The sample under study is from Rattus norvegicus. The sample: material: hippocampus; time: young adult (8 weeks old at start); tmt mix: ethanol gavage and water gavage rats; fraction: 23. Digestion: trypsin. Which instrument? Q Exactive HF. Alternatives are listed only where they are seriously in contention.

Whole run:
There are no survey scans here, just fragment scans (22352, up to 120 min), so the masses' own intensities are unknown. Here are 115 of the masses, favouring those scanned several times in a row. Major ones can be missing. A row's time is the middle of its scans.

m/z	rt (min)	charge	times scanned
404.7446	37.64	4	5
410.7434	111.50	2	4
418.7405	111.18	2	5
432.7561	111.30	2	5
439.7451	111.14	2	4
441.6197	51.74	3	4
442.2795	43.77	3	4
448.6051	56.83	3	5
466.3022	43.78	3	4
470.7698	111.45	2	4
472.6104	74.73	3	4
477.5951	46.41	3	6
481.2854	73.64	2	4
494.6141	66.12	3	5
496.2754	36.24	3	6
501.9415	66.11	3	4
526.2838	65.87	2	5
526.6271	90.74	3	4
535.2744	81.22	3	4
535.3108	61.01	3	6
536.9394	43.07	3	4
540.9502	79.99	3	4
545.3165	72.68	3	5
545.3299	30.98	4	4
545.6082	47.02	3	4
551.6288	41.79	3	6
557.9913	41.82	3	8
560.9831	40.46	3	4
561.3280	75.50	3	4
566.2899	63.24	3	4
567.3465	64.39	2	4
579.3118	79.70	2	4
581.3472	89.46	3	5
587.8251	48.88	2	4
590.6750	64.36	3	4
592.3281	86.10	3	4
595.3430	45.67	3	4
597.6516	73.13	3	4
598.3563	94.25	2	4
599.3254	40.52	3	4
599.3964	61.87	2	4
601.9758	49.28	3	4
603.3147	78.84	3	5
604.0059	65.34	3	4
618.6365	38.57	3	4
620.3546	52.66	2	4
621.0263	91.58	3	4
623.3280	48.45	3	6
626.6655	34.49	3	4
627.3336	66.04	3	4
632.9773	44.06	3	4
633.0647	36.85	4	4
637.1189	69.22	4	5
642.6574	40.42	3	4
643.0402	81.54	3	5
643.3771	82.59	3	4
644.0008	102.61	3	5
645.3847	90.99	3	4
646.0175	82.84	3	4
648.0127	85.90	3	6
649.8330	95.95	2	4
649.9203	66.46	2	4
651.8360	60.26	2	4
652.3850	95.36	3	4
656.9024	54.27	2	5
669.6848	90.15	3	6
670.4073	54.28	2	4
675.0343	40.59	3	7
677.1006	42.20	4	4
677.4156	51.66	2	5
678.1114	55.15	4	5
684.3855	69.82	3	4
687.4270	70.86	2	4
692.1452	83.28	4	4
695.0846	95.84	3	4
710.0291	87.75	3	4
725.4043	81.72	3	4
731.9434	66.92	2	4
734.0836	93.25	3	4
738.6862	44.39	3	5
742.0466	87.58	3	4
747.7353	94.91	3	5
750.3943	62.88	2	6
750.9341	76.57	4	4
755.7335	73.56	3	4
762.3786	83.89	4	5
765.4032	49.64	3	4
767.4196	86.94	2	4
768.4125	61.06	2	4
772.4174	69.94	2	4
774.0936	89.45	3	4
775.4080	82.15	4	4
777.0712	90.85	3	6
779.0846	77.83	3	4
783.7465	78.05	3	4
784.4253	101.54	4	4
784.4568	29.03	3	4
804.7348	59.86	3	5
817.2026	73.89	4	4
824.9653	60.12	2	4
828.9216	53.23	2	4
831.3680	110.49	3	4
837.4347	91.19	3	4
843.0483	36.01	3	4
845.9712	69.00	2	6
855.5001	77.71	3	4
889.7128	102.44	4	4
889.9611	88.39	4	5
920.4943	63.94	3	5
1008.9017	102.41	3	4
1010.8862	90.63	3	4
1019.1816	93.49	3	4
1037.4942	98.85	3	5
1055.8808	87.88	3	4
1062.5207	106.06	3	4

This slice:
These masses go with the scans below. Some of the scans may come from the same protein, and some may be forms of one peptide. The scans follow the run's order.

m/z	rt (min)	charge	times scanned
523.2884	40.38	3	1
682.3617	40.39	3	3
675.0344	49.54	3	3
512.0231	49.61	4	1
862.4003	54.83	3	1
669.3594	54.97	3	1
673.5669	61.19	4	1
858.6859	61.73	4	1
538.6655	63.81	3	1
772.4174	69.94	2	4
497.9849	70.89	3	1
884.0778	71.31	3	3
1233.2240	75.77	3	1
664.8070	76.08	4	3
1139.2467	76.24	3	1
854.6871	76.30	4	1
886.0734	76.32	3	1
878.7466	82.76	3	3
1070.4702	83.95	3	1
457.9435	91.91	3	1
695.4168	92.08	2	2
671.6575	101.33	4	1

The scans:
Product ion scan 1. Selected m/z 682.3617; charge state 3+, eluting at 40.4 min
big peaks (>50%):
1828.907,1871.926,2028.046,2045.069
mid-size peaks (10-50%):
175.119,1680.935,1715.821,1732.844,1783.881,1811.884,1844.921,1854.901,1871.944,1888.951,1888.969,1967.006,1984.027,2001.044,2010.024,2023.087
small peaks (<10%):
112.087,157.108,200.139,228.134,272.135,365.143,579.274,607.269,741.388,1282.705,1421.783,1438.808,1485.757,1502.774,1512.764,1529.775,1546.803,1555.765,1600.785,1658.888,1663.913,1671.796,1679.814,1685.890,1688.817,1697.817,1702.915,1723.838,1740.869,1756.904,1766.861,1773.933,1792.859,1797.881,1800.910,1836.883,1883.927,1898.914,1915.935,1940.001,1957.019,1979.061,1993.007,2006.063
Assignments: -
Proposed peptide: unassigned

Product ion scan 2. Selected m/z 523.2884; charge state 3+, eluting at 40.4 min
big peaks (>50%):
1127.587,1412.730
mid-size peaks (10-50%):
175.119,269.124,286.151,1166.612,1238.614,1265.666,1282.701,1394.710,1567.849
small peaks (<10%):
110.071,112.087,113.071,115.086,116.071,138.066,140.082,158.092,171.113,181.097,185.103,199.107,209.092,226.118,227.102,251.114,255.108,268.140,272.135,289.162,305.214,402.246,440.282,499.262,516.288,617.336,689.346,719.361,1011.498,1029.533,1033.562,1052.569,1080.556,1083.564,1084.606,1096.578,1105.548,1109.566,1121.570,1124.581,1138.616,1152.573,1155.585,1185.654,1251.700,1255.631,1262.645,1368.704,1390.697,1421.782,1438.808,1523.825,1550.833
Assignments: [(175.12, "y(1)"), (289.16, "y(2)"), (402.25, "y(3)"), (516.29, "y(4)"), (617.34, "y(5)"), (1052.57, "b(6)"), (1166.61, "b(7)"), (158.09, "y(1)-NH3"), (272.14, "y(2)-NH3"), (499.26, "y(4)-NH3"), (1138.62, "a(7)"), (1567.85, "precursor"), (112.09, "immonium R-NH3"), (305.21, "whole tag")]
Proposed peptide: (+304.21)-ERPTYTNLNR (very likely, 90%)
From: Tubulin alpha-1A chain (Tuba1a, P68370) (or a close relative)

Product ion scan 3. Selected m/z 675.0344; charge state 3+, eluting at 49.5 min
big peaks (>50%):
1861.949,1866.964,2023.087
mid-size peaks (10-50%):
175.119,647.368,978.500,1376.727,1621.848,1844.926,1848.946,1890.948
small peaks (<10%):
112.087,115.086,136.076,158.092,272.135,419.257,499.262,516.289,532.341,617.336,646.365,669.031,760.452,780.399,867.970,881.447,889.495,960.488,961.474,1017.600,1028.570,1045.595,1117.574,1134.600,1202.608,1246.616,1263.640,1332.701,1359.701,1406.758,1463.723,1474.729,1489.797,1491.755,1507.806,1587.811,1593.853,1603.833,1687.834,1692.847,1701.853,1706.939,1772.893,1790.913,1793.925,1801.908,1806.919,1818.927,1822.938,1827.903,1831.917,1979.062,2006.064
Relative to scan 2, the neutral mass is about 455.24 Da heavier. Recurring here: scan 2's y(1), y(4) and y(5). Moved by the same mass: that scan's b(6) to 1507.81 (b(10) here), b(7) to 1621.85 (b(11) here).
Assignments: [(175.12, "y(1)"), (516.29, "y(4)"), (617.34, "y(5)"), (780.40, "y(6)"), (881.45, "y(7)"), (978.50, "y(8)"), (1134.60, "y(9)"), (1263.64, "y(10)"), (1376.73, "y(11)"), (1491.76, "y(12)"), (419.26, "b(1)"), (532.34, "b(2)"), (647.37, "b(3)"), (760.45, "b(4)"), (889.50, "b(5)"), (1045.60, "b(6)"), (1406.76, "b(9)"), (1507.81, "b(10)"), (1621.85, "b(11)"), (867.97, "b(12)++"), (158.09, "y(1)-NH3"), (272.14, "y(2)-NH3"), (499.26, "y(4)-NH3"), (960.49, "y(8)-H2O"), (961.47, "y(8)-NH3"), (1117.57, "y(9)-NH3"), (1246.62, "y(10)-NH3"), (1359.70, "y(11)-NH3"), (1474.73, "y(12)-NH3"), (1587.81, "y(13)-NH3"), (1028.57, "b(6)-NH3"), (1489.80, "b(10)-H2O"), (1603.83, "b(11)-H2O"), (1017.60, "a(6)"), (1593.85, "a(11)"), (669.03, "precursor-H2O+++"), (2023.09, "precursor"), (112.09, "immonium R-NH3"), (136.08, "immonium Y")]
Proposed peptide: (+304.21)-NLDIERPTYTNLNR (near certain, 99%)
From: Tubulin alpha-1A chain (Tuba1a, P68370) (or a close relative)

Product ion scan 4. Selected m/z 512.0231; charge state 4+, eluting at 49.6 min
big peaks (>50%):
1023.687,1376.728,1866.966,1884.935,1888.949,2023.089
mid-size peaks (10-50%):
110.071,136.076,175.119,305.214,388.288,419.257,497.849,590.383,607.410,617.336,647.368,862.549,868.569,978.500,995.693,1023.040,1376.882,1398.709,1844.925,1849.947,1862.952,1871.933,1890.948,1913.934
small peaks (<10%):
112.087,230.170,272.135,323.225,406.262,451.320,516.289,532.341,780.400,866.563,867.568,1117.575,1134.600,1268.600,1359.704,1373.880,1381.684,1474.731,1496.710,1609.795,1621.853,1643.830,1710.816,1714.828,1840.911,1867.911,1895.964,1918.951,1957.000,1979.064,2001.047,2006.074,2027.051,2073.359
Against scan 3, this peptide measures about 21.98 Da heavier. Recurring here: scan 3's b(2), b(3), y(1), y(4), y(5), y(6), y(8) and y(9). Shifted by that mass: scan 3's b(11) to 1643.83, y(11) to 1398.71.
Assignments: [(175.12, "y(1)"), (516.29, "y(4)"), (617.34, "y(5)"), (780.40, "y(6)"), (978.50, "y(8)"), (1134.60, "y(9)"), (1398.71, "y(11)"), (419.26, "b(1)"), (532.34, "b(2)"), (647.37, "b(3)"), (1643.83, "b(11)"), (272.14, "y(2)-NH3"), (1117.58, "y(9)-NH3"), (1268.60, "y(10)-NH3"), (1381.68, "y(11)-NH3"), (1496.71, "y(12)-NH3"), (1609.80, "y(13)-NH3"), (1023.04, "precursor++"), (112.09, "immonium R-NH3"), (136.08, "immonium Y"), (305.21, "whole tag")]
Proposed peptide: (+304.21)-NLDIERPTYTNLNR with a sodium ion in place of a proton (+21.982 Da) (unlocalised) (very likely, 90%)
From: Tubulin alpha-1A chain (Tuba1a, P68370) (or a close relative)

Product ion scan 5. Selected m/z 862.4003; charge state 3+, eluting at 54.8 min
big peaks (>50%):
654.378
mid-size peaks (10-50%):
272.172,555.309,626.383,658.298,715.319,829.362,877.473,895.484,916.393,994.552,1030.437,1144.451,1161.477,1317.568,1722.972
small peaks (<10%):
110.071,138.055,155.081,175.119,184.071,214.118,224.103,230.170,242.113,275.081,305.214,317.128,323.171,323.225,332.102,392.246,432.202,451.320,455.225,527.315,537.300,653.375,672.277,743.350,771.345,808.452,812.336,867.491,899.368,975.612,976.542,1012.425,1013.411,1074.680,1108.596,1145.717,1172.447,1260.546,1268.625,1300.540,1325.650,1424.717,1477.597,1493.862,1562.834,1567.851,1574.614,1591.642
Assignments: [(175.12, "y(1)"), (272.17, "y(2)"), (432.20, "y(3)"), (658.30, "y(5)"), (715.32, "y(6)"), (829.36, "y(7)"), (916.39, "y(8)"), (1030.44, "y(9)"), (1161.48, "y(10)"), (1260.55, "y(11)"), (1317.57, "y(12)"), (1477.60, "y(13)"), (1591.64, "y(14)"), (392.25, "b(1)"), (555.31, "b(2)"), (654.38, "b(3)"), (808.45, "b(5)"), (895.48, "b(6)"), (994.55, "b(7)"), (1108.60, "b(8)"), (1268.63, "b(9)"), (1325.65, "b(10)"), (1424.72, "b(11)"), (812.34, "y(7)-NH3"), (899.37, "y(8)-NH3"), (1012.43, "y(9)-H2O"), (1013.41, "y(9)-NH3"), (1144.45, "y(10)-NH3"), (1300.54, "y(12)-NH3"), (1574.61, "y(14)-NH3"), (537.30, "b(2)-H2O"), (877.47, "b(6)-H2O"), (976.54, "b(7)-H2O"), (527.32, "a(2)"), (626.38, "a(3)"), (867.49, "a(6)"), (155.08, "internal PG"), (214.12, "internal VN"), (224.10, "internal PGS-H2O"), (242.11, "internal PGS"), (275.08, "internal NC(+57.02)"), (317.13, "internal C(+57.02)GV"), (332.10, "internal NC(+57.02)G"), (455.23, "internal PGSVN"), (305.21, "whole tag")]
Proposed peptide: (+304.21)-SYVPGSVNC(+57.02)GVMNSNGPEC(+57.02)PR (near certain, 99%)
From: Nuclear distribution protein nudE-like 1 (Ndel1, Q78PB6)

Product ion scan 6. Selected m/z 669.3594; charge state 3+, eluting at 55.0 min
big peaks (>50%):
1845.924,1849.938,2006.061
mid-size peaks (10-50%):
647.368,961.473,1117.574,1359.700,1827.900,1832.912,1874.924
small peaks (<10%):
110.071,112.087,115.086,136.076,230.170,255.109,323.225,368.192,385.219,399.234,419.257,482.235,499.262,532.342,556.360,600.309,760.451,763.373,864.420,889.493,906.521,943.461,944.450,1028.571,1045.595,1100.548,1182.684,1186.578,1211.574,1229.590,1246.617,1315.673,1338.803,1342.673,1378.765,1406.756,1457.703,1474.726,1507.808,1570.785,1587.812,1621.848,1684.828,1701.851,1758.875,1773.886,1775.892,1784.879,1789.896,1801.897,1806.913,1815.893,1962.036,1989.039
Compared with scan 3, this peptide measures about 17.02 Da lighter. Recurring here: that scan's b(2), b(3), b(4), b(5), b(6), b(9), b(10) and b(11). Moved by the same mass: scan 3's y(4) to 499.26, y(5) to 600.31, y(6) to 763.37, y(7) to 864.42, y(8) to 961.47.
Assignments: [(385.22, "y(3)"), (499.26, "y(4)"), (600.31, "y(5)"), (763.37, "y(6)"), (864.42, "y(7)"), (961.47, "y(8)"), (1117.57, "y(9)"), (1246.62, "y(10)"), (1359.70, "y(11)"), (1474.73, "y(12)"), (1587.81, "y(13)"), (419.26, "b(1)"), (532.34, "b(2)"), (647.37, "b(3)"), (760.45, "b(4)"), (889.49, "b(5)"), (1045.60, "b(6)"), (1406.76, "b(9)"), (1507.81, "b(10)"), (1621.85, "b(11)"), (255.11, "y(2)-NH3"), (368.19, "y(3)-NH3"), (482.24, "y(4)-NH3"), (943.46, "y(8)-H2O"), (944.45, "y(8)-NH3"), (1100.55, "y(9)-NH3"), (1229.59, "y(10)-NH3"), (1342.67, "y(11)-NH3"), (1457.70, "y(12)-NH3"), (1570.79, "y(13)-NH3"), (1028.57, "b(6)-NH3"), (1378.77, "a(9)"), (2006.06, "precursor"), (399.23, "internal IER"), (112.09, "immonium R-NH3"), (136.08, "immonium Y")]
Proposed peptide: (+304.21)-NLDIERPTYTNLN(-17.03)R (likely, 70%); something unlisted (long shot, 30%)
From: Tubulin alpha-1A chain (Tuba1a, P68370) (or a close relative), if the peptide is right

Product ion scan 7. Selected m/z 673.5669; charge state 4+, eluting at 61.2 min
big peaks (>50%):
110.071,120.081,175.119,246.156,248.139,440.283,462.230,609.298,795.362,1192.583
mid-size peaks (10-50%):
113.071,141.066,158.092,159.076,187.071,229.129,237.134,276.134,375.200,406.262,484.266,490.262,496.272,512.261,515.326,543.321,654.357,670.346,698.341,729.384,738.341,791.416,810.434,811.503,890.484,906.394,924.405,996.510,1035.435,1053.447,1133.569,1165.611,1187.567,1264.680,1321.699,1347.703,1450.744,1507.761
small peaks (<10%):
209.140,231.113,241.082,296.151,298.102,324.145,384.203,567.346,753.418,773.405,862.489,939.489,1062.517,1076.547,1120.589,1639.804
Assignments: [(175.12, "y(1)"), (246.16, "y(2)"), (375.20, "y(3)"), (462.23, "y(4)"), (609.30, "y(5)"), (738.34, "y(6)"), (795.36, "y(7)"), (924.41, "y(8)"), (1053.45, "y(9)"), (1035.44, "y(17)++"), (1165.61, "b(6)"), (1264.68, "b(7)"), (1321.70, "b(8)"), (1450.74, "b(9)"), (1507.76, "b(10)"), (158.09, "y(1)-NH3"), (229.13, "y(2)-NH3"), (296.15, "y(5)-H2O++"), (906.39, "y(8)-H2O"), (159.08, "internal GE-CO"), (187.07, "internal GE"), (110.07, "immonium H"), (120.08, "immonium F")]
Proposed peptide: (+304.21)-AFVH(+57.02)WYVGEGMEEGEFSEAR (toss-up, 55%); something unlisted (toss-up, 45%)
From: Tubulin alpha-1A chain (Tuba1a, P68370) (or a close relative), if the peptide is right

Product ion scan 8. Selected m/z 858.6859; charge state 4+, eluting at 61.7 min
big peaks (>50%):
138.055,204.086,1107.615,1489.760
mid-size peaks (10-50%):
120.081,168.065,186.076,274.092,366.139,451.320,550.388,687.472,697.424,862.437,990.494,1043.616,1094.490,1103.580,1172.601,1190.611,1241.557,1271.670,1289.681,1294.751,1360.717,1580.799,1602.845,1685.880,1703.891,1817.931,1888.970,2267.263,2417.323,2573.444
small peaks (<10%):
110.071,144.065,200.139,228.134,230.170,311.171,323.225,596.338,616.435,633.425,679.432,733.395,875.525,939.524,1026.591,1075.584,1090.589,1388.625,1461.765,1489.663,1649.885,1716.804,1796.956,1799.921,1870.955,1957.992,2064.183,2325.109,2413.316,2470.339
Assignments: [(451.32, "y(1)"), (550.39, "y(2)"), (697.42, "y(3)"), (939.52, "y(5)"), (1107.62, "y(7)"), (733.40, "b(3)"), (862.44, "b(4)"), (990.49, "b(5)"), (1103.58, "b(6)"), (1190.61, "b(7)"), (1289.68, "b(8)"), (1360.72, "b(9)"), (1489.76, "b(10)"), (1602.85, "b(11)"), (1703.89, "b(12)"), (1817.93, "b(13)"), (1888.97, "b(14)"), (2325.11, "b(17)"), (633.43, "y(3)-CH4SO"), (875.53, "y(5)-CH4SO"), (1043.62, "y(7)-CH4SO"), (1090.59, "y(7)-NH3"), (1172.60, "b(7)-H2O"), (1271.67, "b(8)-H2O"), (1685.88, "b(12)-H2O"), (1799.92, "b(13)-H2O"), (1870.96, "b(14)-H2O"), (1075.58, "a(6)"), (1461.77, "a(10)"), (110.07, "immonium H"), (120.08, "immonium F")]
Proposed peptide: (+304.21)-AYH(+57.02)EQLSVAEITNAC(+57.02)FEPANQM(+15.99)VK(+304.21) (long shot, 35%); something unlisted (likely, 65%)
From: Tubulin alpha-1A chain (Tuba1a, P68370) (or a close relative), if the peptide is right

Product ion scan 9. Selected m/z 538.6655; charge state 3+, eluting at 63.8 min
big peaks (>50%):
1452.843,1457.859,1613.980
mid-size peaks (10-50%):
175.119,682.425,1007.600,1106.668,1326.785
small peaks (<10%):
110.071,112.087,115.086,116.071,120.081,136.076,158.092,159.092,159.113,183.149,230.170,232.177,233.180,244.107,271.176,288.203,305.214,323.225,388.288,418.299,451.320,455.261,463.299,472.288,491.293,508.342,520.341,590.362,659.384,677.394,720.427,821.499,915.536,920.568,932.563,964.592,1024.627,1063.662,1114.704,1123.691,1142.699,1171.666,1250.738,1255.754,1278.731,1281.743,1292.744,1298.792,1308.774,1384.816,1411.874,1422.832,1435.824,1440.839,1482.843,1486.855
Assignments: [(175.12, "y(1)"), (288.20, "y(2)"), (472.29, "y(4)"), (682.43, "y(6)"), (1024.63, "y(9)"), (1123.69, "y(10)"), (491.29, "b(1)"), (590.36, "b(2)"), (677.39, "b(3)"), (932.56, "b(5)"), (1142.70, "b(7)"), (1326.79, "b(9)"), (158.09, "y(1)-NH3"), (271.18, "y(2)-NH3"), (455.26, "y(4)-NH3"), (821.50, "y(7)-NH3"), (920.57, "y(8)-NH3"), (1007.60, "y(9)-NH3"), (1106.67, "y(10)-NH3"), (659.38, "b(3)-H2O"), (915.54, "b(5)-NH3"), (1308.77, "b(9)-H2O"), (1422.83, "b(10)-NH3"), (463.30, "a(1)"), (1114.70, "a(7)"), (1298.79, "a(9)"), (1613.98, "precursor"), (112.09, "immonium R-NH3"), (159.09, "immonium W"), (305.21, "whole tag")]
Proposed peptide: (+304.21)-WVSVRPLPSIR (near certain, 99%)
From: Zinc finger CCCH-type containing 7B (Zc3h7b, A0ABK0L6W0)

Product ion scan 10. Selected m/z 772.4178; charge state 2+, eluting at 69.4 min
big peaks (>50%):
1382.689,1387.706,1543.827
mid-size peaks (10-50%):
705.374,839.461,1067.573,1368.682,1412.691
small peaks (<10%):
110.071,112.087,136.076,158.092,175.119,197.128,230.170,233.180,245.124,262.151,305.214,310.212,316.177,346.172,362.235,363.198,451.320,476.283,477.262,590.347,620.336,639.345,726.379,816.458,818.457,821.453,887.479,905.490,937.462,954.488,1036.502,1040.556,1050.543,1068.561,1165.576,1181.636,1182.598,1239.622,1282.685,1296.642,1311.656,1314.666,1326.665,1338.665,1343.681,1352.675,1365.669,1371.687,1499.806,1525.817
Assignments: [(175.12, "y(1)"), (262.15, "y(2)"), (363.20, "y(3)"), (476.28, "y(4)"), (639.35, "y(5)"), (726.38, "y(6)"), (839.46, "y(7)"), (954.49, "y(8)"), (1067.57, "y(9)"), (1182.60, "y(10)"), (362.24, "b(1)"), (477.26, "b(2)"), (590.35, "b(3)"), (705.37, "b(4)"), (818.46, "b(5)"), (905.49, "b(6)"), (1068.56, "b(7)"), (1181.64, "b(8)"), (1282.69, "b(9)"), (158.09, "y(1)-NH3"), (245.12, "y(2)-NH3"), (346.17, "y(3)-NH3"), (821.45, "y(7)-H2O"), (937.46, "y(8)-NH3"), (1165.58, "y(10)-NH3"), (887.48, "b(6)-H2O"), (1050.54, "b(7)-H2O"), (1040.56, "a(7)"), (1543.83, "precursor"), (112.09, "immonium R-NH3"), (136.08, "immonium Y"), (305.21, "whole tag")]
Proposed peptide: (+304.21)-GDLDISYITSR (near certain, 99%)
From: Cyclin-G-associated kinase (Gak, P97874)

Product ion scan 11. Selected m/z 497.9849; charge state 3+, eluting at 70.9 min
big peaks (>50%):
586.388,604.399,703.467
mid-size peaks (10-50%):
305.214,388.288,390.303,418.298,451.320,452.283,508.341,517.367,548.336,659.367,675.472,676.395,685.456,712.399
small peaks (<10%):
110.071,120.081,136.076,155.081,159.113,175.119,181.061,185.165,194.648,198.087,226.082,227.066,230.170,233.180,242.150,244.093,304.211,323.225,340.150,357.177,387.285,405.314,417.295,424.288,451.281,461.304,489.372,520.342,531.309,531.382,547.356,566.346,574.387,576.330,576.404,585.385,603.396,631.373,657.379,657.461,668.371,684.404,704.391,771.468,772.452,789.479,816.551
Assignments: [(451.32, "y(1)"), (548.34, "y(2)"), (676.40, "y(3)"), (789.48, "y(4)"), (418.30, "b(1)"), (517.37, "b(2)"), (604.40, "b(3)"), (703.47, "b(4)"), (816.55, "b(5)"), (531.31, "y(2)-NH3"), (659.37, "y(3)-NH3"), (771.47, "y(4)-H2O"), (772.45, "y(4)-NH3"), (586.39, "b(3)-H2O"), (685.46, "b(4)-H2O"), (390.30, "a(1)"), (489.37, "a(2)"), (576.40, "a(3)"), (675.47, "a(4)"), (198.09, "internal QN(-17.03)-CO"), (226.08, "internal QN(-17.03)"), (242.15, "internal LQ"), (305.21, "whole tag")]
Proposed peptide: (+304.21)-LVSVLQN(-17.03)K(+304.21) (likely, 75%); something unlisted (long shot, 25%)
From: Alanine--tRNA ligase, cytoplasmic (Aars1, P50475), if the peptide is right

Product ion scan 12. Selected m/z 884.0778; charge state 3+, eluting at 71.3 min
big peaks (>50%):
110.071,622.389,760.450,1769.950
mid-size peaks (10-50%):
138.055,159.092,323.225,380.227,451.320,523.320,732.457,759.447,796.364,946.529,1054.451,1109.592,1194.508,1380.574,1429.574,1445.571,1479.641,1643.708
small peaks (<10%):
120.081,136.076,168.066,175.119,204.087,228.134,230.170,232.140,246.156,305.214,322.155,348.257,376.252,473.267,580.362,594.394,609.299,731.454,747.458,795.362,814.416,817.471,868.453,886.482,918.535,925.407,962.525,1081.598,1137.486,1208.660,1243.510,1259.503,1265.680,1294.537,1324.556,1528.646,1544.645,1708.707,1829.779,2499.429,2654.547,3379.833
Assignments: [(175.12, "y(1)"), (246.16, "y(2)"), (609.30, "y(5)"), (795.36, "y(7)"), (376.25, "b(1)"), (523.32, "b(2)"), (622.39, "b(3)"), (759.45, "b(4)"), (380.23, "b(4)++"), (473.27, "b(5)++"), (348.26, "a(1)"), (594.39, "a(3)"), (731.45, "a(4)"), (110.07, "immonium H"), (120.08, "immonium F"), (136.08, "immonium Y"), (159.09, "immonium W"), (305.21, "whole tag")]
Proposed peptide: (+304.21)-AFVHWYVGEGM(+15.99)EEGEFSEAR (very likely, 90%)
From: Tubulin alpha-1A chain (Tuba1a, P68370) (or a close relative)

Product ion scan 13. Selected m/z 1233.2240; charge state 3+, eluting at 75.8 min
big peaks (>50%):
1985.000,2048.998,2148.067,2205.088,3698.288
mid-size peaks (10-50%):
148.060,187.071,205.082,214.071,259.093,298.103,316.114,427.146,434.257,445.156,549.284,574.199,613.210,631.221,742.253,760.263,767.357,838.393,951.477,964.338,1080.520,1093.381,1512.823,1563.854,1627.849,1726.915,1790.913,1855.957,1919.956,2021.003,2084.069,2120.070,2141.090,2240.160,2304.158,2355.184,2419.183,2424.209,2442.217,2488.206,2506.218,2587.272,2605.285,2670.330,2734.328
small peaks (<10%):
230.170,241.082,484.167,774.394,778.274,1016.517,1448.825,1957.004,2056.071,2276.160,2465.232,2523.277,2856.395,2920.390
Assignments: [(148.06, "y(1)"), (778.27, "y(7)"), (964.34, "y(9)"), (1093.38, "y(10)"), (434.26, "b(1)"), (549.28, "b(2)"), (767.36, "b(4)"), (838.39, "b(5)"), (951.48, "b(6)"), (1080.52, "b(7)"), (1512.82, "b(8)"), (1627.85, "b(9)"), (1790.91, "b(10)"), (1919.96, "b(11)"), (2049.00, "b(12)"), (2148.07, "b(13)"), (2205.09, "b(14)"), (2304.16, "b(15)"), (2419.18, "b(16)"), (2506.22, "b(17)"), (2605.29, "b(18)"), (2734.33, "b(19)"), (2920.39, "b(21)"), (259.09, "y(2)-H2O"), (316.11, "y(3)-H2O"), (445.16, "y(4)-H2O"), (574.20, "y(5)-H2O"), (760.26, "y(7)-H2O"), (774.39, "b(5)-CH4SO"), (1016.52, "b(7)-CH4SO"), (1448.83, "b(8)-CH4SO"), (1563.85, "b(9)-CH4SO"), (1726.92, "b(10)-CH4SO"), (1855.96, "b(11)-CH4SO"), (1985.00, "b(12)-CH4SO"), (2084.07, "b(13)-CH4SO"), (2141.09, "b(14)-CH4SO"), (2240.16, "b(15)-CH4SO"), (2355.18, "b(16)-CH4SO"), (2442.22, "b(17)-CH4SO"), (2488.21, "b(17)-H2O"), (2587.27, "b(18)-H2O"), (2670.33, "b(19)-CH4SO"), (2856.40, "b(21)-CH4SO"), (2021.00, "a(12)"), (2120.07, "a(13)"), (2276.16, "a(15)"), (187.07, "internal EG")]
Proposed peptide: (+304.21)-EDM(+15.99)AALEK(+304.21)DYEEVGVDSVEGEGEEEGEE (near certain, 99%)
From: Tubulin alpha-1A chain (Tuba1a, P68370) (or a close relative)

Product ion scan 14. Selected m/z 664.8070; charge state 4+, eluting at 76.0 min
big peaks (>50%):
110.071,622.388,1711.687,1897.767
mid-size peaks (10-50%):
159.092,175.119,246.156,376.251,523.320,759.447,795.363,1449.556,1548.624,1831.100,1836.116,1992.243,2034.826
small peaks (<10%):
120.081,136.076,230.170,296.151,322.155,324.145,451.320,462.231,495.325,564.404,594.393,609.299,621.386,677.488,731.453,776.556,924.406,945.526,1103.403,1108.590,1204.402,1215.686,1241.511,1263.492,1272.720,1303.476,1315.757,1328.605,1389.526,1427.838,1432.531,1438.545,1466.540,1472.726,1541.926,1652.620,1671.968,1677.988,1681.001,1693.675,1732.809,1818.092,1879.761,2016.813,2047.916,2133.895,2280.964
Relative to scan 12, this peptide measures about 5.99 Da heavier. The peaks in common include that scan's b(1), b(2), b(3), b(4), y(1), y(2), y(5) and y(7).
Assignments: [(175.12, "y(1)"), (246.16, "y(2)"), (462.23, "y(4)"), (609.30, "y(5)"), (795.36, "y(7)"), (924.41, "y(8)"), (1241.51, "y(11)"), (1449.56, "y(13)"), (1548.62, "y(14)"), (1711.69, "y(15)"), (1897.77, "y(16)"), (2034.83, "y(17)"), (2133.90, "y(18)"), (2280.96, "y(19)"), (376.25, "b(1)"), (523.32, "b(2)"), (622.39, "b(3)"), (759.45, "b(4)"), (945.53, "b(5)"), (1108.59, "b(6)"), (1472.73, "b(10)"), (1732.81, "b(12)"), (2047.92, "b(15)"), (296.15, "y(5)-H2O++"), (1432.53, "y(13)-NH3"), (1693.68, "y(15)-H2O"), (1879.76, "y(16)-H2O"), (2016.81, "y(17)-H2O"), (495.33, "a(2)"), (594.39, "a(3)"), (731.45, "a(4)"), (1328.61, "precursor++"), (324.15, "internal HW"), (110.07, "immonium H"), (120.08, "immonium F"), (136.08, "immonium Y"), (159.09, "immonium W")]
Proposed peptide: (+304.21)-AFVHWYVGEGMEEGEFSEAR with a sodium ion in place of a proton (+21.982 Da); the site is not settled (very likely, 90%)
From: Tubulin alpha-1A chain (Tuba1a, P68370) (or a close relative)

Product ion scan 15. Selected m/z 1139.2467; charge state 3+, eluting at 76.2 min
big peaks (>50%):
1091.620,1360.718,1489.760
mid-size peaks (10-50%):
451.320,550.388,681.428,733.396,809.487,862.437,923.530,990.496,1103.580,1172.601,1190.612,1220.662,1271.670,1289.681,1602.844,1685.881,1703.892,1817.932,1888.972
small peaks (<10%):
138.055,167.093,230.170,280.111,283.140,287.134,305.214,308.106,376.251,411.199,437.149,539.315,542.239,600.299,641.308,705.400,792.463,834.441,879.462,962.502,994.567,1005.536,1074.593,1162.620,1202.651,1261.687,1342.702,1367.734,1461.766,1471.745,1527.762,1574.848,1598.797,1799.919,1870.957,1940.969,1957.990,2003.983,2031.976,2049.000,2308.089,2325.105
Assignments: [(451.32, "y(1)"), (550.39, "y(2)"), (681.43, "y(3)"), (809.49, "y(4)"), (923.53, "y(5)"), (994.57, "y(6)"), (1091.62, "y(7)"), (1220.66, "y(8)"), (1367.73, "y(9)"), (1527.76, "y(10)"), (1598.80, "y(11)"), (376.25, "b(1)"), (539.32, "b(2)"), (733.40, "b(3)"), (862.44, "b(4)"), (990.50, "b(5)"), (1103.58, "b(6)"), (1190.61, "b(7)"), (1289.68, "b(8)"), (1360.72, "b(9)"), (1489.76, "b(10)"), (1602.84, "b(11)"), (1703.89, "b(12)"), (1817.93, "b(13)"), (1888.97, "b(14)"), (2049.00, "b(15)"), (2325.11, "b(17)"), (792.46, "y(4)-NH3"), (1074.59, "y(7)-NH3"), (1202.65, "y(8)-H2O"), (1172.60, "b(7)-H2O"), (1271.67, "b(8)-H2O"), (1342.70, "b(9)-H2O"), (1471.75, "b(10)-H2O"), (1685.88, "b(12)-H2O"), (1799.92, "b(13)-H2O"), (1870.96, "b(14)-H2O"), (2031.98, "b(15)-NH3"), (2308.09, "b(17)-NH3"), (705.40, "a(3)"), (834.44, "a(4)"), (962.50, "a(5)"), (1162.62, "a(7)"), (1261.69, "a(8)"), (1461.77, "a(10)"), (1574.85, "a(11)"), (280.11, "internal C(+57.02)F-CO"), (283.14, "internal PAN"), (287.13, "internal TNA"), (308.11, "internal C(+57.02)F"), (411.20, "internal PANQ"), (437.15, "internal C(+57.02)FE"), (542.24, "internal PANQM"), (641.31, "internal PANQMV"), (305.21, "whole tag")]
Proposed peptide: (+304.21)-AYH(+57.02)EQLSVAEITNAC(+57.02)FEPANQMVK(+304.21) (very likely, 90%)
From: Tubulin alpha-1A chain (Tuba1a, P68370) (or a close relative)

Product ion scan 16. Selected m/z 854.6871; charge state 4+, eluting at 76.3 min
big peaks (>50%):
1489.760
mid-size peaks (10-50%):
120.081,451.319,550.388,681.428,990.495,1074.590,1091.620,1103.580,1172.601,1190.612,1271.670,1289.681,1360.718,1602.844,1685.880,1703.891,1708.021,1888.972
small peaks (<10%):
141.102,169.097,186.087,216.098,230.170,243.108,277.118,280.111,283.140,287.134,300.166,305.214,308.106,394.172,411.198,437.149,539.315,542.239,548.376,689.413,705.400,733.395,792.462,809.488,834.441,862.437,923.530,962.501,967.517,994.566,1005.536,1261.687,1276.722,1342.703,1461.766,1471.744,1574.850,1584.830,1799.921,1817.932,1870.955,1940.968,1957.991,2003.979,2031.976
Same neutral mass as scan 15, at another charge and at about the same time. Shared peaks include scan 15's b(14), y(1), y(2), y(3), y(4), y(5), y(6) and y(7).
Assignments: [(451.32, "y(1)"), (550.39, "y(2)"), (681.43, "y(3)"), (809.49, "y(4)"), (923.53, "y(5)"), (994.57, "y(6)"), (1091.62, "y(7)"), (539.32, "b(2)"), (733.40, "b(3)"), (862.44, "b(4)"), (990.50, "b(5)"), (1103.58, "b(6)"), (1190.61, "b(7)"), (1289.68, "b(8)"), (1360.72, "b(9)"), (1489.76, "b(10)"), (1602.84, "b(11)"), (1703.89, "b(12)"), (1817.93, "b(13)"), (1888.97, "b(14)"), (792.46, "y(4)-NH3"), (1074.59, "y(7)-NH3"), (1172.60, "b(7)-H2O"), (1271.67, "b(8)-H2O"), (1342.70, "b(9)-H2O"), (1471.74, "b(10)-H2O"), (1584.83, "b(11)-H2O"), (1685.88, "b(12)-H2O"), (1799.92, "b(13)-H2O"), (1870.96, "b(14)-H2O"), (2031.98, "b(15)-NH3"), (705.40, "a(3)"), (834.44, "a(4)"), (962.50, "a(5)"), (1261.69, "a(8)"), (1461.77, "a(10)"), (1574.85, "a(11)"), (141.10, "internal PA-CO"), (169.10, "internal PA"), (186.09, "internal NA"), (216.10, "internal TN"), (243.11, "internal NQ"), (277.12, "internal FE"), (280.11, "internal C(+57.02)F-CO"), (283.14, "internal PAN"), (287.13, "internal TNA"), (308.11, "internal C(+57.02)F"), (411.20, "internal PANQ"), (437.15, "internal C(+57.02)FE"), (542.24, "internal PANQM"), (120.08, "immonium F"), (305.21, "whole tag")]
Proposed peptide: (+304.21)-AYH(+57.02)EQLSVAEITNAC(+57.02)FEPANQMVK(+304.21) (very likely, 90%)
From: Tubulin alpha-1A chain (Tuba1a, P68370) (or a close relative)

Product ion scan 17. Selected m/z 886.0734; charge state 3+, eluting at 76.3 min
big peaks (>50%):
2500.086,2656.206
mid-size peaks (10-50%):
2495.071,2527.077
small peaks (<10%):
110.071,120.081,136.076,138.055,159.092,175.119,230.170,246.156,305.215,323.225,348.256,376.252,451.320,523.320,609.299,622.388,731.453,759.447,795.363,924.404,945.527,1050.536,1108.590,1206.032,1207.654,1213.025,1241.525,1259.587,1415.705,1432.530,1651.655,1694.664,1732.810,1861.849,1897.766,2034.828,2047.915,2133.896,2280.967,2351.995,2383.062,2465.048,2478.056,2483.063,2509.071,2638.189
The same neutral mass as scan 14, in a different charge state and at about the same time. The peaks in common include scan 14's y(2), y(5), y(7), y(8), y(16), y(17), y(18) and y(19).
Assignments: [(175.12, "y(1)"), (246.16, "y(2)"), (609.30, "y(5)"), (795.36, "y(7)"), (924.40, "y(8)"), (1897.77, "y(16)"), (2034.83, "y(17)"), (2133.90, "y(18)"), (2280.97, "y(19)"), (376.25, "b(1)"), (523.32, "b(2)"), (622.39, "b(3)"), (759.45, "b(4)"), (945.53, "b(5)"), (1108.59, "b(6)"), (1207.65, "b(7)"), (1415.71, "b(9)"), (1732.81, "b(12)"), (1861.85, "b(13)"), (2047.92, "b(15)"), (1206.03, "b(18)++"), (1432.53, "y(13)-NH3"), (1694.66, "y(15)-NH3"), (348.26, "a(1)"), (731.45, "a(4)"), (2656.21, "precursor"), (110.07, "immonium H"), (120.08, "immonium F"), (136.08, "immonium Y"), (159.09, "immonium W"), (305.22, "whole tag")]
Proposed peptide: (+304.21)-AFVHWYVGEGMEEGEFSEAR with a sodium ion in place of a proton (+21.982 Da) (unlocalised) (very likely, 90%)
From: Tubulin alpha-1A chain (Tuba1a, P68370) (or a close relative)

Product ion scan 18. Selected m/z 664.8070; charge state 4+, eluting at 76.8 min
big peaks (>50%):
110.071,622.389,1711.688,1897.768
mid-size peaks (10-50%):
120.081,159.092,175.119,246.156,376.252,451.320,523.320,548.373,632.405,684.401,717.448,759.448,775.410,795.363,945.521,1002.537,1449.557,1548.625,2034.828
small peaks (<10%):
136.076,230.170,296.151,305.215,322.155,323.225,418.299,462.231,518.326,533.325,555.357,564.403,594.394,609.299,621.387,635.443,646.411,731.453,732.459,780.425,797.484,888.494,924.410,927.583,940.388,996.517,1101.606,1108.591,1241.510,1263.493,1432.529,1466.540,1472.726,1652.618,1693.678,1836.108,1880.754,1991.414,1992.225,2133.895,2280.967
The same precursor as scan 14. The peaks in common include scan 14's y(11), y(13), y(14), y(15), y(16), y(17), y(18) and y(19).
Assignments: [(175.12, "y(1)"), (246.16, "y(2)"), (462.23, "y(4)"), (609.30, "y(5)"), (795.36, "y(7)"), (924.41, "y(8)"), (1241.51, "y(11)"), (1449.56, "y(13)"), (1548.63, "y(14)"), (1711.69, "y(15)"), (1897.77, "y(16)"), (2034.83, "y(17)"), (2133.90, "y(18)"), (2280.97, "y(19)"), (376.25, "b(1)"), (523.32, "b(2)"), (622.39, "b(3)"), (759.45, "b(4)"), (945.52, "b(5)"), (1108.59, "b(6)"), (1472.73, "b(10)"), (296.15, "y(5)-H2O++"), (1432.53, "y(13)-NH3"), (1693.68, "y(15)-H2O"), (1880.75, "y(16)-NH3"), (940.39, "y(16)-H2O++"), (594.39, "a(3)"), (731.45, "a(4)"), (110.07, "immonium H"), (120.08, "immonium F"), (136.08, "immonium Y"), (159.09, "immonium W"), (305.22, "whole tag")]
Proposed peptide: (+304.21)-AFVHWYVGEGMEEGEFSEAR, carrying a sodium ion in place of a proton (+21.982 Da) at an undetermined site (very likely, 90%)
From: Tubulin alpha-1A chain (Tuba1a, P68370) (or a close relative)

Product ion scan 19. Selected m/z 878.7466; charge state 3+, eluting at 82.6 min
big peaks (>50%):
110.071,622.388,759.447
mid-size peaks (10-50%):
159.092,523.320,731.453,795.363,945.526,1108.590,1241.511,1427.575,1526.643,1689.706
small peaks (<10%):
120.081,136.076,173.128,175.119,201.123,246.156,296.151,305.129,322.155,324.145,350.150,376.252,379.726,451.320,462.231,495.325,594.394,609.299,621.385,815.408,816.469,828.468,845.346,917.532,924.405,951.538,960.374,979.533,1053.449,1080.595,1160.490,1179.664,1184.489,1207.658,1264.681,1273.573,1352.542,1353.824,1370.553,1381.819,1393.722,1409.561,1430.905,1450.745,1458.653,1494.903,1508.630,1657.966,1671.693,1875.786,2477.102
Compared with scan 12, the neutral mass is about 15.99 Da lighter. Shared peaks include that scan's b(1), b(2), b(3), b(4), y(1), y(2), y(5) and y(7).
Assignments: [(175.12, "y(1)"), (246.16, "y(2)"), (462.23, "y(4)"), (609.30, "y(5)"), (795.36, "y(7)"), (924.41, "y(8)"), (1053.45, "y(9)"), (1184.49, "y(10)"), (1241.51, "y(11)"), (1370.55, "y(12)"), (1427.58, "y(13)"), (1526.64, "y(14)"), (1689.71, "y(15)"), (1875.79, "y(16)"), (376.25, "b(1)"), (523.32, "b(2)"), (622.39, "b(3)"), (759.45, "b(4)"), (945.53, "b(5)"), (1108.59, "b(6)"), (1207.66, "b(7)"), (1264.68, "b(8)"), (1393.72, "b(9)"), (1450.75, "b(10)"), (296.15, "y(5)-H2O++"), (1352.54, "y(12)-H2O"), (1409.56, "y(13)-H2O"), (1508.63, "y(14)-H2O"), (1671.69, "y(15)-H2O"), (495.33, "a(2)"), (594.39, "a(3)"), (731.45, "a(4)"), (917.53, "a(5)"), (1080.60, "a(6)"), (1179.66, "a(7)"), (322.16, "internal WY-CO"), (324.15, "internal HW"), (350.15, "internal WY"), (110.07, "immonium H"), (120.08, "immonium F"), (136.08, "immonium Y"), (159.09, "immonium W")]
Proposed peptide: (+304.21)-AFVHWYVGEGMEEGEFSEAR (near certain, 99%)
From: Tubulin alpha-1A chain (Tuba1a, P68370) (or a close relative)

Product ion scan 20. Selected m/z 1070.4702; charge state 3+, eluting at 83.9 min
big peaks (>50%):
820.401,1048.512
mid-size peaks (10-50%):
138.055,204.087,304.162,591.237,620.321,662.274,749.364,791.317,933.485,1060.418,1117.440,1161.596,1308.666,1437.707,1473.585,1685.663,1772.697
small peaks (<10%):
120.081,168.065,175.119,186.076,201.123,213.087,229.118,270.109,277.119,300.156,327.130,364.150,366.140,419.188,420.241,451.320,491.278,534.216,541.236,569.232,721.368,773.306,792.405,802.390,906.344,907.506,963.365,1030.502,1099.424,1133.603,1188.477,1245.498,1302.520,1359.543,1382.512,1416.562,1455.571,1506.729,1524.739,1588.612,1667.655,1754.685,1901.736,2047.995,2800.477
Assignments: [(175.12, "y(1)"), (304.16, "y(2)"), (419.19, "y(3)"), (534.22, "y(4)"), (591.24, "y(5)"), (662.27, "y(6)"), (791.32, "y(7)"), (906.34, "y(8)"), (963.37, "y(9)"), (1060.42, "y(10)"), (1117.44, "y(11)"), (1188.48, "y(12)"), (1245.50, "y(13)"), (1302.52, "y(14)"), (1359.54, "y(15)"), (1416.56, "y(16)"), (1473.59, "y(17)"), (1588.61, "y(18)"), (1685.66, "y(19)"), (1772.70, "y(20)"), (1901.74, "y(21)"), (420.24, "b(1)"), (491.28, "b(2)"), (620.32, "b(3)"), (749.36, "b(4)"), (820.40, "b(5)"), (933.49, "b(6)"), (1048.51, "b(7)"), (1161.60, "b(8)"), (1308.67, "b(9)"), (1437.71, "b(10)"), (1524.74, "b(11)"), (773.31, "y(7)-H2O"), (1099.42, "y(11)-H2O"), (1455.57, "y(17)-H2O"), (1667.66, "y(19)-H2O"), (1754.69, "y(20)-H2O"), (802.39, "b(5)-H2O"), (1030.50, "b(7)-H2O"), (1506.73, "b(11)-H2O"), (721.37, "a(4)"), (792.41, "a(5)"), (1133.60, "a(8)"), (201.12, "internal LD-CO"), (213.09, "internal PD"), (229.12, "internal LD"), (270.11, "internal PDG"), (277.12, "internal FE"), (300.16, "internal ALD"), (327.13, "internal PDGG"), (364.15, "internal FES"), (120.08, "immonium F")]
Proposed peptide: (+304.21)-DAEEALDIFESPDGGGGGAGPGDEAGDDER (near certain, 99%)
From: Voltage-gated potassium channel KCNC4 (Kcnc4, Q63734)

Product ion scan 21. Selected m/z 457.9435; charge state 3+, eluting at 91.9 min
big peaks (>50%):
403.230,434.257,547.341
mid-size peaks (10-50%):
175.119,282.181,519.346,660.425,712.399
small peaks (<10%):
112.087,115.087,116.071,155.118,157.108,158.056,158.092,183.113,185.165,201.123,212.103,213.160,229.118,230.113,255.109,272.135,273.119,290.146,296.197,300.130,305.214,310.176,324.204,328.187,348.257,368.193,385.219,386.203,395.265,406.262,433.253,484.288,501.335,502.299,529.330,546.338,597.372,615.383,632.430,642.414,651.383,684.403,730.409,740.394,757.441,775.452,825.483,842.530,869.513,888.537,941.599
Assignments: [(175.12, "y(1)"), (290.15, "y(2)"), (403.23, "y(3)"), (502.30, "y(4)"), (615.38, "y(5)"), (712.40, "y(6)"), (825.48, "y(7)"), (434.26, "b(1)"), (547.34, "b(2)"), (660.43, "b(3)"), (757.44, "b(4)"), (157.11, "y(1)-H2O"), (158.09, "y(1)-NH3"), (272.14, "y(2)-H2O"), (273.12, "y(2)-NH3"), (385.22, "y(3)-H2O"), (386.20, "y(3)-NH3"), (484.29, "y(4)-H2O"), (597.37, "y(5)-H2O"), (529.33, "b(2)-H2O"), (642.41, "b(3)-H2O"), (406.26, "a(1)"), (519.35, "a(2)"), (632.43, "a(3)"), (185.17, "internal LV-CO"), (201.12, "internal LD-CO"), (213.16, "internal LV"), (229.12, "internal LD"), (310.18, "internal D(-18.01)LV"), (328.19, "internal VLD"), (112.09, "immonium R-NH3"), (305.21, "whole tag")]
Proposed peptide: (+304.21)-EIID(-18.01)LVLDR (toss-up, 55%); (+304.21)-EIIDLVLD(-18.01)R (long shot, 15%); something unlisted (long shot, 30%)
The doubt is over which residue is modified.
From: Tubulin alpha-1A chain (Tuba1a, P68370) (or a close relative), if the peptide is right

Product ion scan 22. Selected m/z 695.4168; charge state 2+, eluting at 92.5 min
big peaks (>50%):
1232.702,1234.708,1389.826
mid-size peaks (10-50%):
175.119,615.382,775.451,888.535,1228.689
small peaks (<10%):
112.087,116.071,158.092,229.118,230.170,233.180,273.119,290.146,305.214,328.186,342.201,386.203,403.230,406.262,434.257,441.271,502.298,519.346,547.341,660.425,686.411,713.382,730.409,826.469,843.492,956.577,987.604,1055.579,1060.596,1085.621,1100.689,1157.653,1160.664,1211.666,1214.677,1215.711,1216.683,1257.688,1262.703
Assignments: [(175.12, "y(1)"), (290.15, "y(2)"), (403.23, "y(3)"), (502.30, "y(4)"), (615.38, "y(5)"), (730.41, "y(6)"), (843.49, "y(7)"), (956.58, "y(8)"), (434.26, "b(1)"), (547.34, "b(2)"), (660.43, "b(3)"), (775.45, "b(4)"), (888.54, "b(5)"), (987.60, "b(6)"), (1100.69, "b(7)"), (1215.71, "b(8)"), (158.09, "y(1)-NH3"), (273.12, "y(2)-NH3"), (386.20, "y(3)-NH3"), (713.38, "y(6)-NH3"), (826.47, "y(7)-NH3"), (406.26, "a(1)"), (519.35, "a(2)"), (686.41, "precursor-H2O++"), (1389.83, "precursor"), (328.19, "internal DLV"), (342.20, "internal IID"), (441.27, "internal IDLV"), (112.09, "immonium R-NH3"), (305.21, "whole tag")]
Proposed peptide: (+304.21)-EIIDLVLDR (near certain, 99%)
From: Tubulin alpha-1A chain (Tuba1a, P68370) (or a close relative)

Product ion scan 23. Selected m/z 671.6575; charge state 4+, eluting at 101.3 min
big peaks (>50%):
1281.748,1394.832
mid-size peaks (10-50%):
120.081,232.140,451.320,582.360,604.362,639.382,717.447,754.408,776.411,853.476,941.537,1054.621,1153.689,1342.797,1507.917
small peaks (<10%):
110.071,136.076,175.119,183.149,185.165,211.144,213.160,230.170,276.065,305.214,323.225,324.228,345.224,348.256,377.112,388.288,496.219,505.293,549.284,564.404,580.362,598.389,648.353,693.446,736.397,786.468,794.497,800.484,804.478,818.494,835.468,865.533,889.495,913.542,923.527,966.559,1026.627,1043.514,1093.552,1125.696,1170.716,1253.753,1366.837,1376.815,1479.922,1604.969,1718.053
Assignments: [(451.32, "y(1)"), (582.36, "y(2)"), (639.38, "y(3)"), (754.41, "y(4)"), (853.48, "y(5)"), (966.56, "y(6)"), (717.45, "b(4)"), (804.48, "b(5)"), (941.54, "b(6)"), (1054.62, "b(7)"), (1153.69, "b(8)"), (1281.75, "b(9)"), (1394.83, "b(10)"), (1507.92, "b(11)"), (1604.97, "b(12)"), (1718.05, "b(13)"), (736.40, "y(4)-H2O"), (786.47, "b(5)-H2O"), (923.53, "b(6)-H2O"), (1376.82, "b(10)-H2O"), (913.54, "a(6)"), (1026.63, "a(7)"), (1125.70, "a(8)"), (1253.75, "a(9)"), (1366.84, "a(10)"), (1479.92, "a(11)"), (183.15, "internal IP-CO"), (185.17, "internal VL-CO"), (211.14, "internal IP"), (213.16, "internal VL"), (324.23, "internal LIP"), (110.07, "immonium H"), (305.21, "whole tag")]
Proposed peptide: (+304.21)-EVLASHLVQLIPILVN(+0.98)GMK(+304.21) (very likely, 95%)
From: Transportin 2 (Tnpo2, D3ZER6)

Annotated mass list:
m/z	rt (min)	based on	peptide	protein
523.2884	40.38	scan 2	(+304.21)-ERPTYTNLNR	Tuba1a (or a close relative)
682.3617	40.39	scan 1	unlabelled	-
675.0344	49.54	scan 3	(+304.21)-NLDIERPTYTNLNR	Tuba1a (or a close relative)
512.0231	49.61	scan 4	(+304.21)-NLDIERPTYTNLNR with a sodium ion in place of a proton (+21.982 Da) (unlocalised)	Tuba1a (or a close relative)
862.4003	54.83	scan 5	(+304.21)-SYVPGSVNC(+57.02)GVMNSNGPEC(+57.02)PR	Ndel1
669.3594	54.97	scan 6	(+304.21)-NLDIERPTYTNLN(-17.03)R (uncertain)	Tuba1a (or a close relative), if the peptide is right
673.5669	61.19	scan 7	(+304.21)-AFVH(+57.02)WYVGEGMEEGEFSEAR (uncertain)	Tuba1a (or a close relative), if the peptide is right
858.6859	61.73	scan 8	(+304.21)-AYH(+57.02)EQLSVAEITNAC(+57.02)FEPANQM(+15.99)VK(+304.21) (only a guess)	Tuba1a (or a close relative), if the peptide is right
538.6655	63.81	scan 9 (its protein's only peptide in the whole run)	(+304.21)-WVSVRPLPSIR	Zc3h7b (rests on one peptide)
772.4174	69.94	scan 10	(+304.21)-GDLDISYITSR	Gak
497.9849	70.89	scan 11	(+304.21)-LVSVLQN(-17.03)K(+304.21) (uncertain)	Aars1, if the peptide is right
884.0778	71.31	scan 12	(+304.21)-AFVHWYVGEGM(+15.99)EEGEFSEAR	Tuba1a (or a close relative)
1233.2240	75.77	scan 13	(+304.21)-EDM(+15.99)AALEK(+304.21)DYEEVGVDSVEGEGEEEGEE	Tuba1a (or a close relative)
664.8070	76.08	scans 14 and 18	(+304.21)-AFVHWYVGEGMEEGEFSEAR and a sodium ion in place of a proton (+21.982 Da), position not fixed by the fragments	Tuba1a (or a close relative)
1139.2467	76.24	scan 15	(+304.21)-AYH(+57.02)EQLSVAEITNAC(+57.02)FEPANQMVK(+304.21)	Tuba1a (or a close relative)
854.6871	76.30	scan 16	(+304.21)-AYH(+57.02)EQLSVAEITNAC(+57.02)FEPANQMVK(+304.21)	Tuba1a (or a close relative)
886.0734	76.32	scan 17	(+304.21)-AFVHWYVGEGMEEGEFSEAR, carrying a sodium ion in place of a proton (+21.982 Da) at an undetermined site	Tuba1a (or a close relative)
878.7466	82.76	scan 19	(+304.21)-AFVHWYVGEGMEEGEFSEAR	Tuba1a (or a close relative)
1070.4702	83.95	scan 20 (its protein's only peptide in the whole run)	(+304.21)-DAEEALDIFESPDGGGGGAGPGDEAGDDER	Kcnc4 (rests on one peptide)
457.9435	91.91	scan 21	(+304.21)-EIID(-18.01)LVLDR (uncertain)	Tuba1a (or a close relative), if the peptide is right
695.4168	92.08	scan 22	(+304.21)-EIIDLVLDR	Tuba1a (or a close relative)
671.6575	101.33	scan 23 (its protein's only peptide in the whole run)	(+304.21)-EVLASHLVQLIPILVN(+0.98)GMK(+304.21)	Tnpo2 (rests on one peptide)

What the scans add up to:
- Scans 2, 3, 4, 12, 13, 14, 15, 16, 17, 18, 19 and 22: 6 peptides of Tubulin alpha-1A chain (Tuba1a, P68370). These scans cover residues 113-121, 216-229, 281-304 and 403-450 of its 451 residues. Each could also come from a close relative. Scans 6, 7, 8 and 21 may belong here too.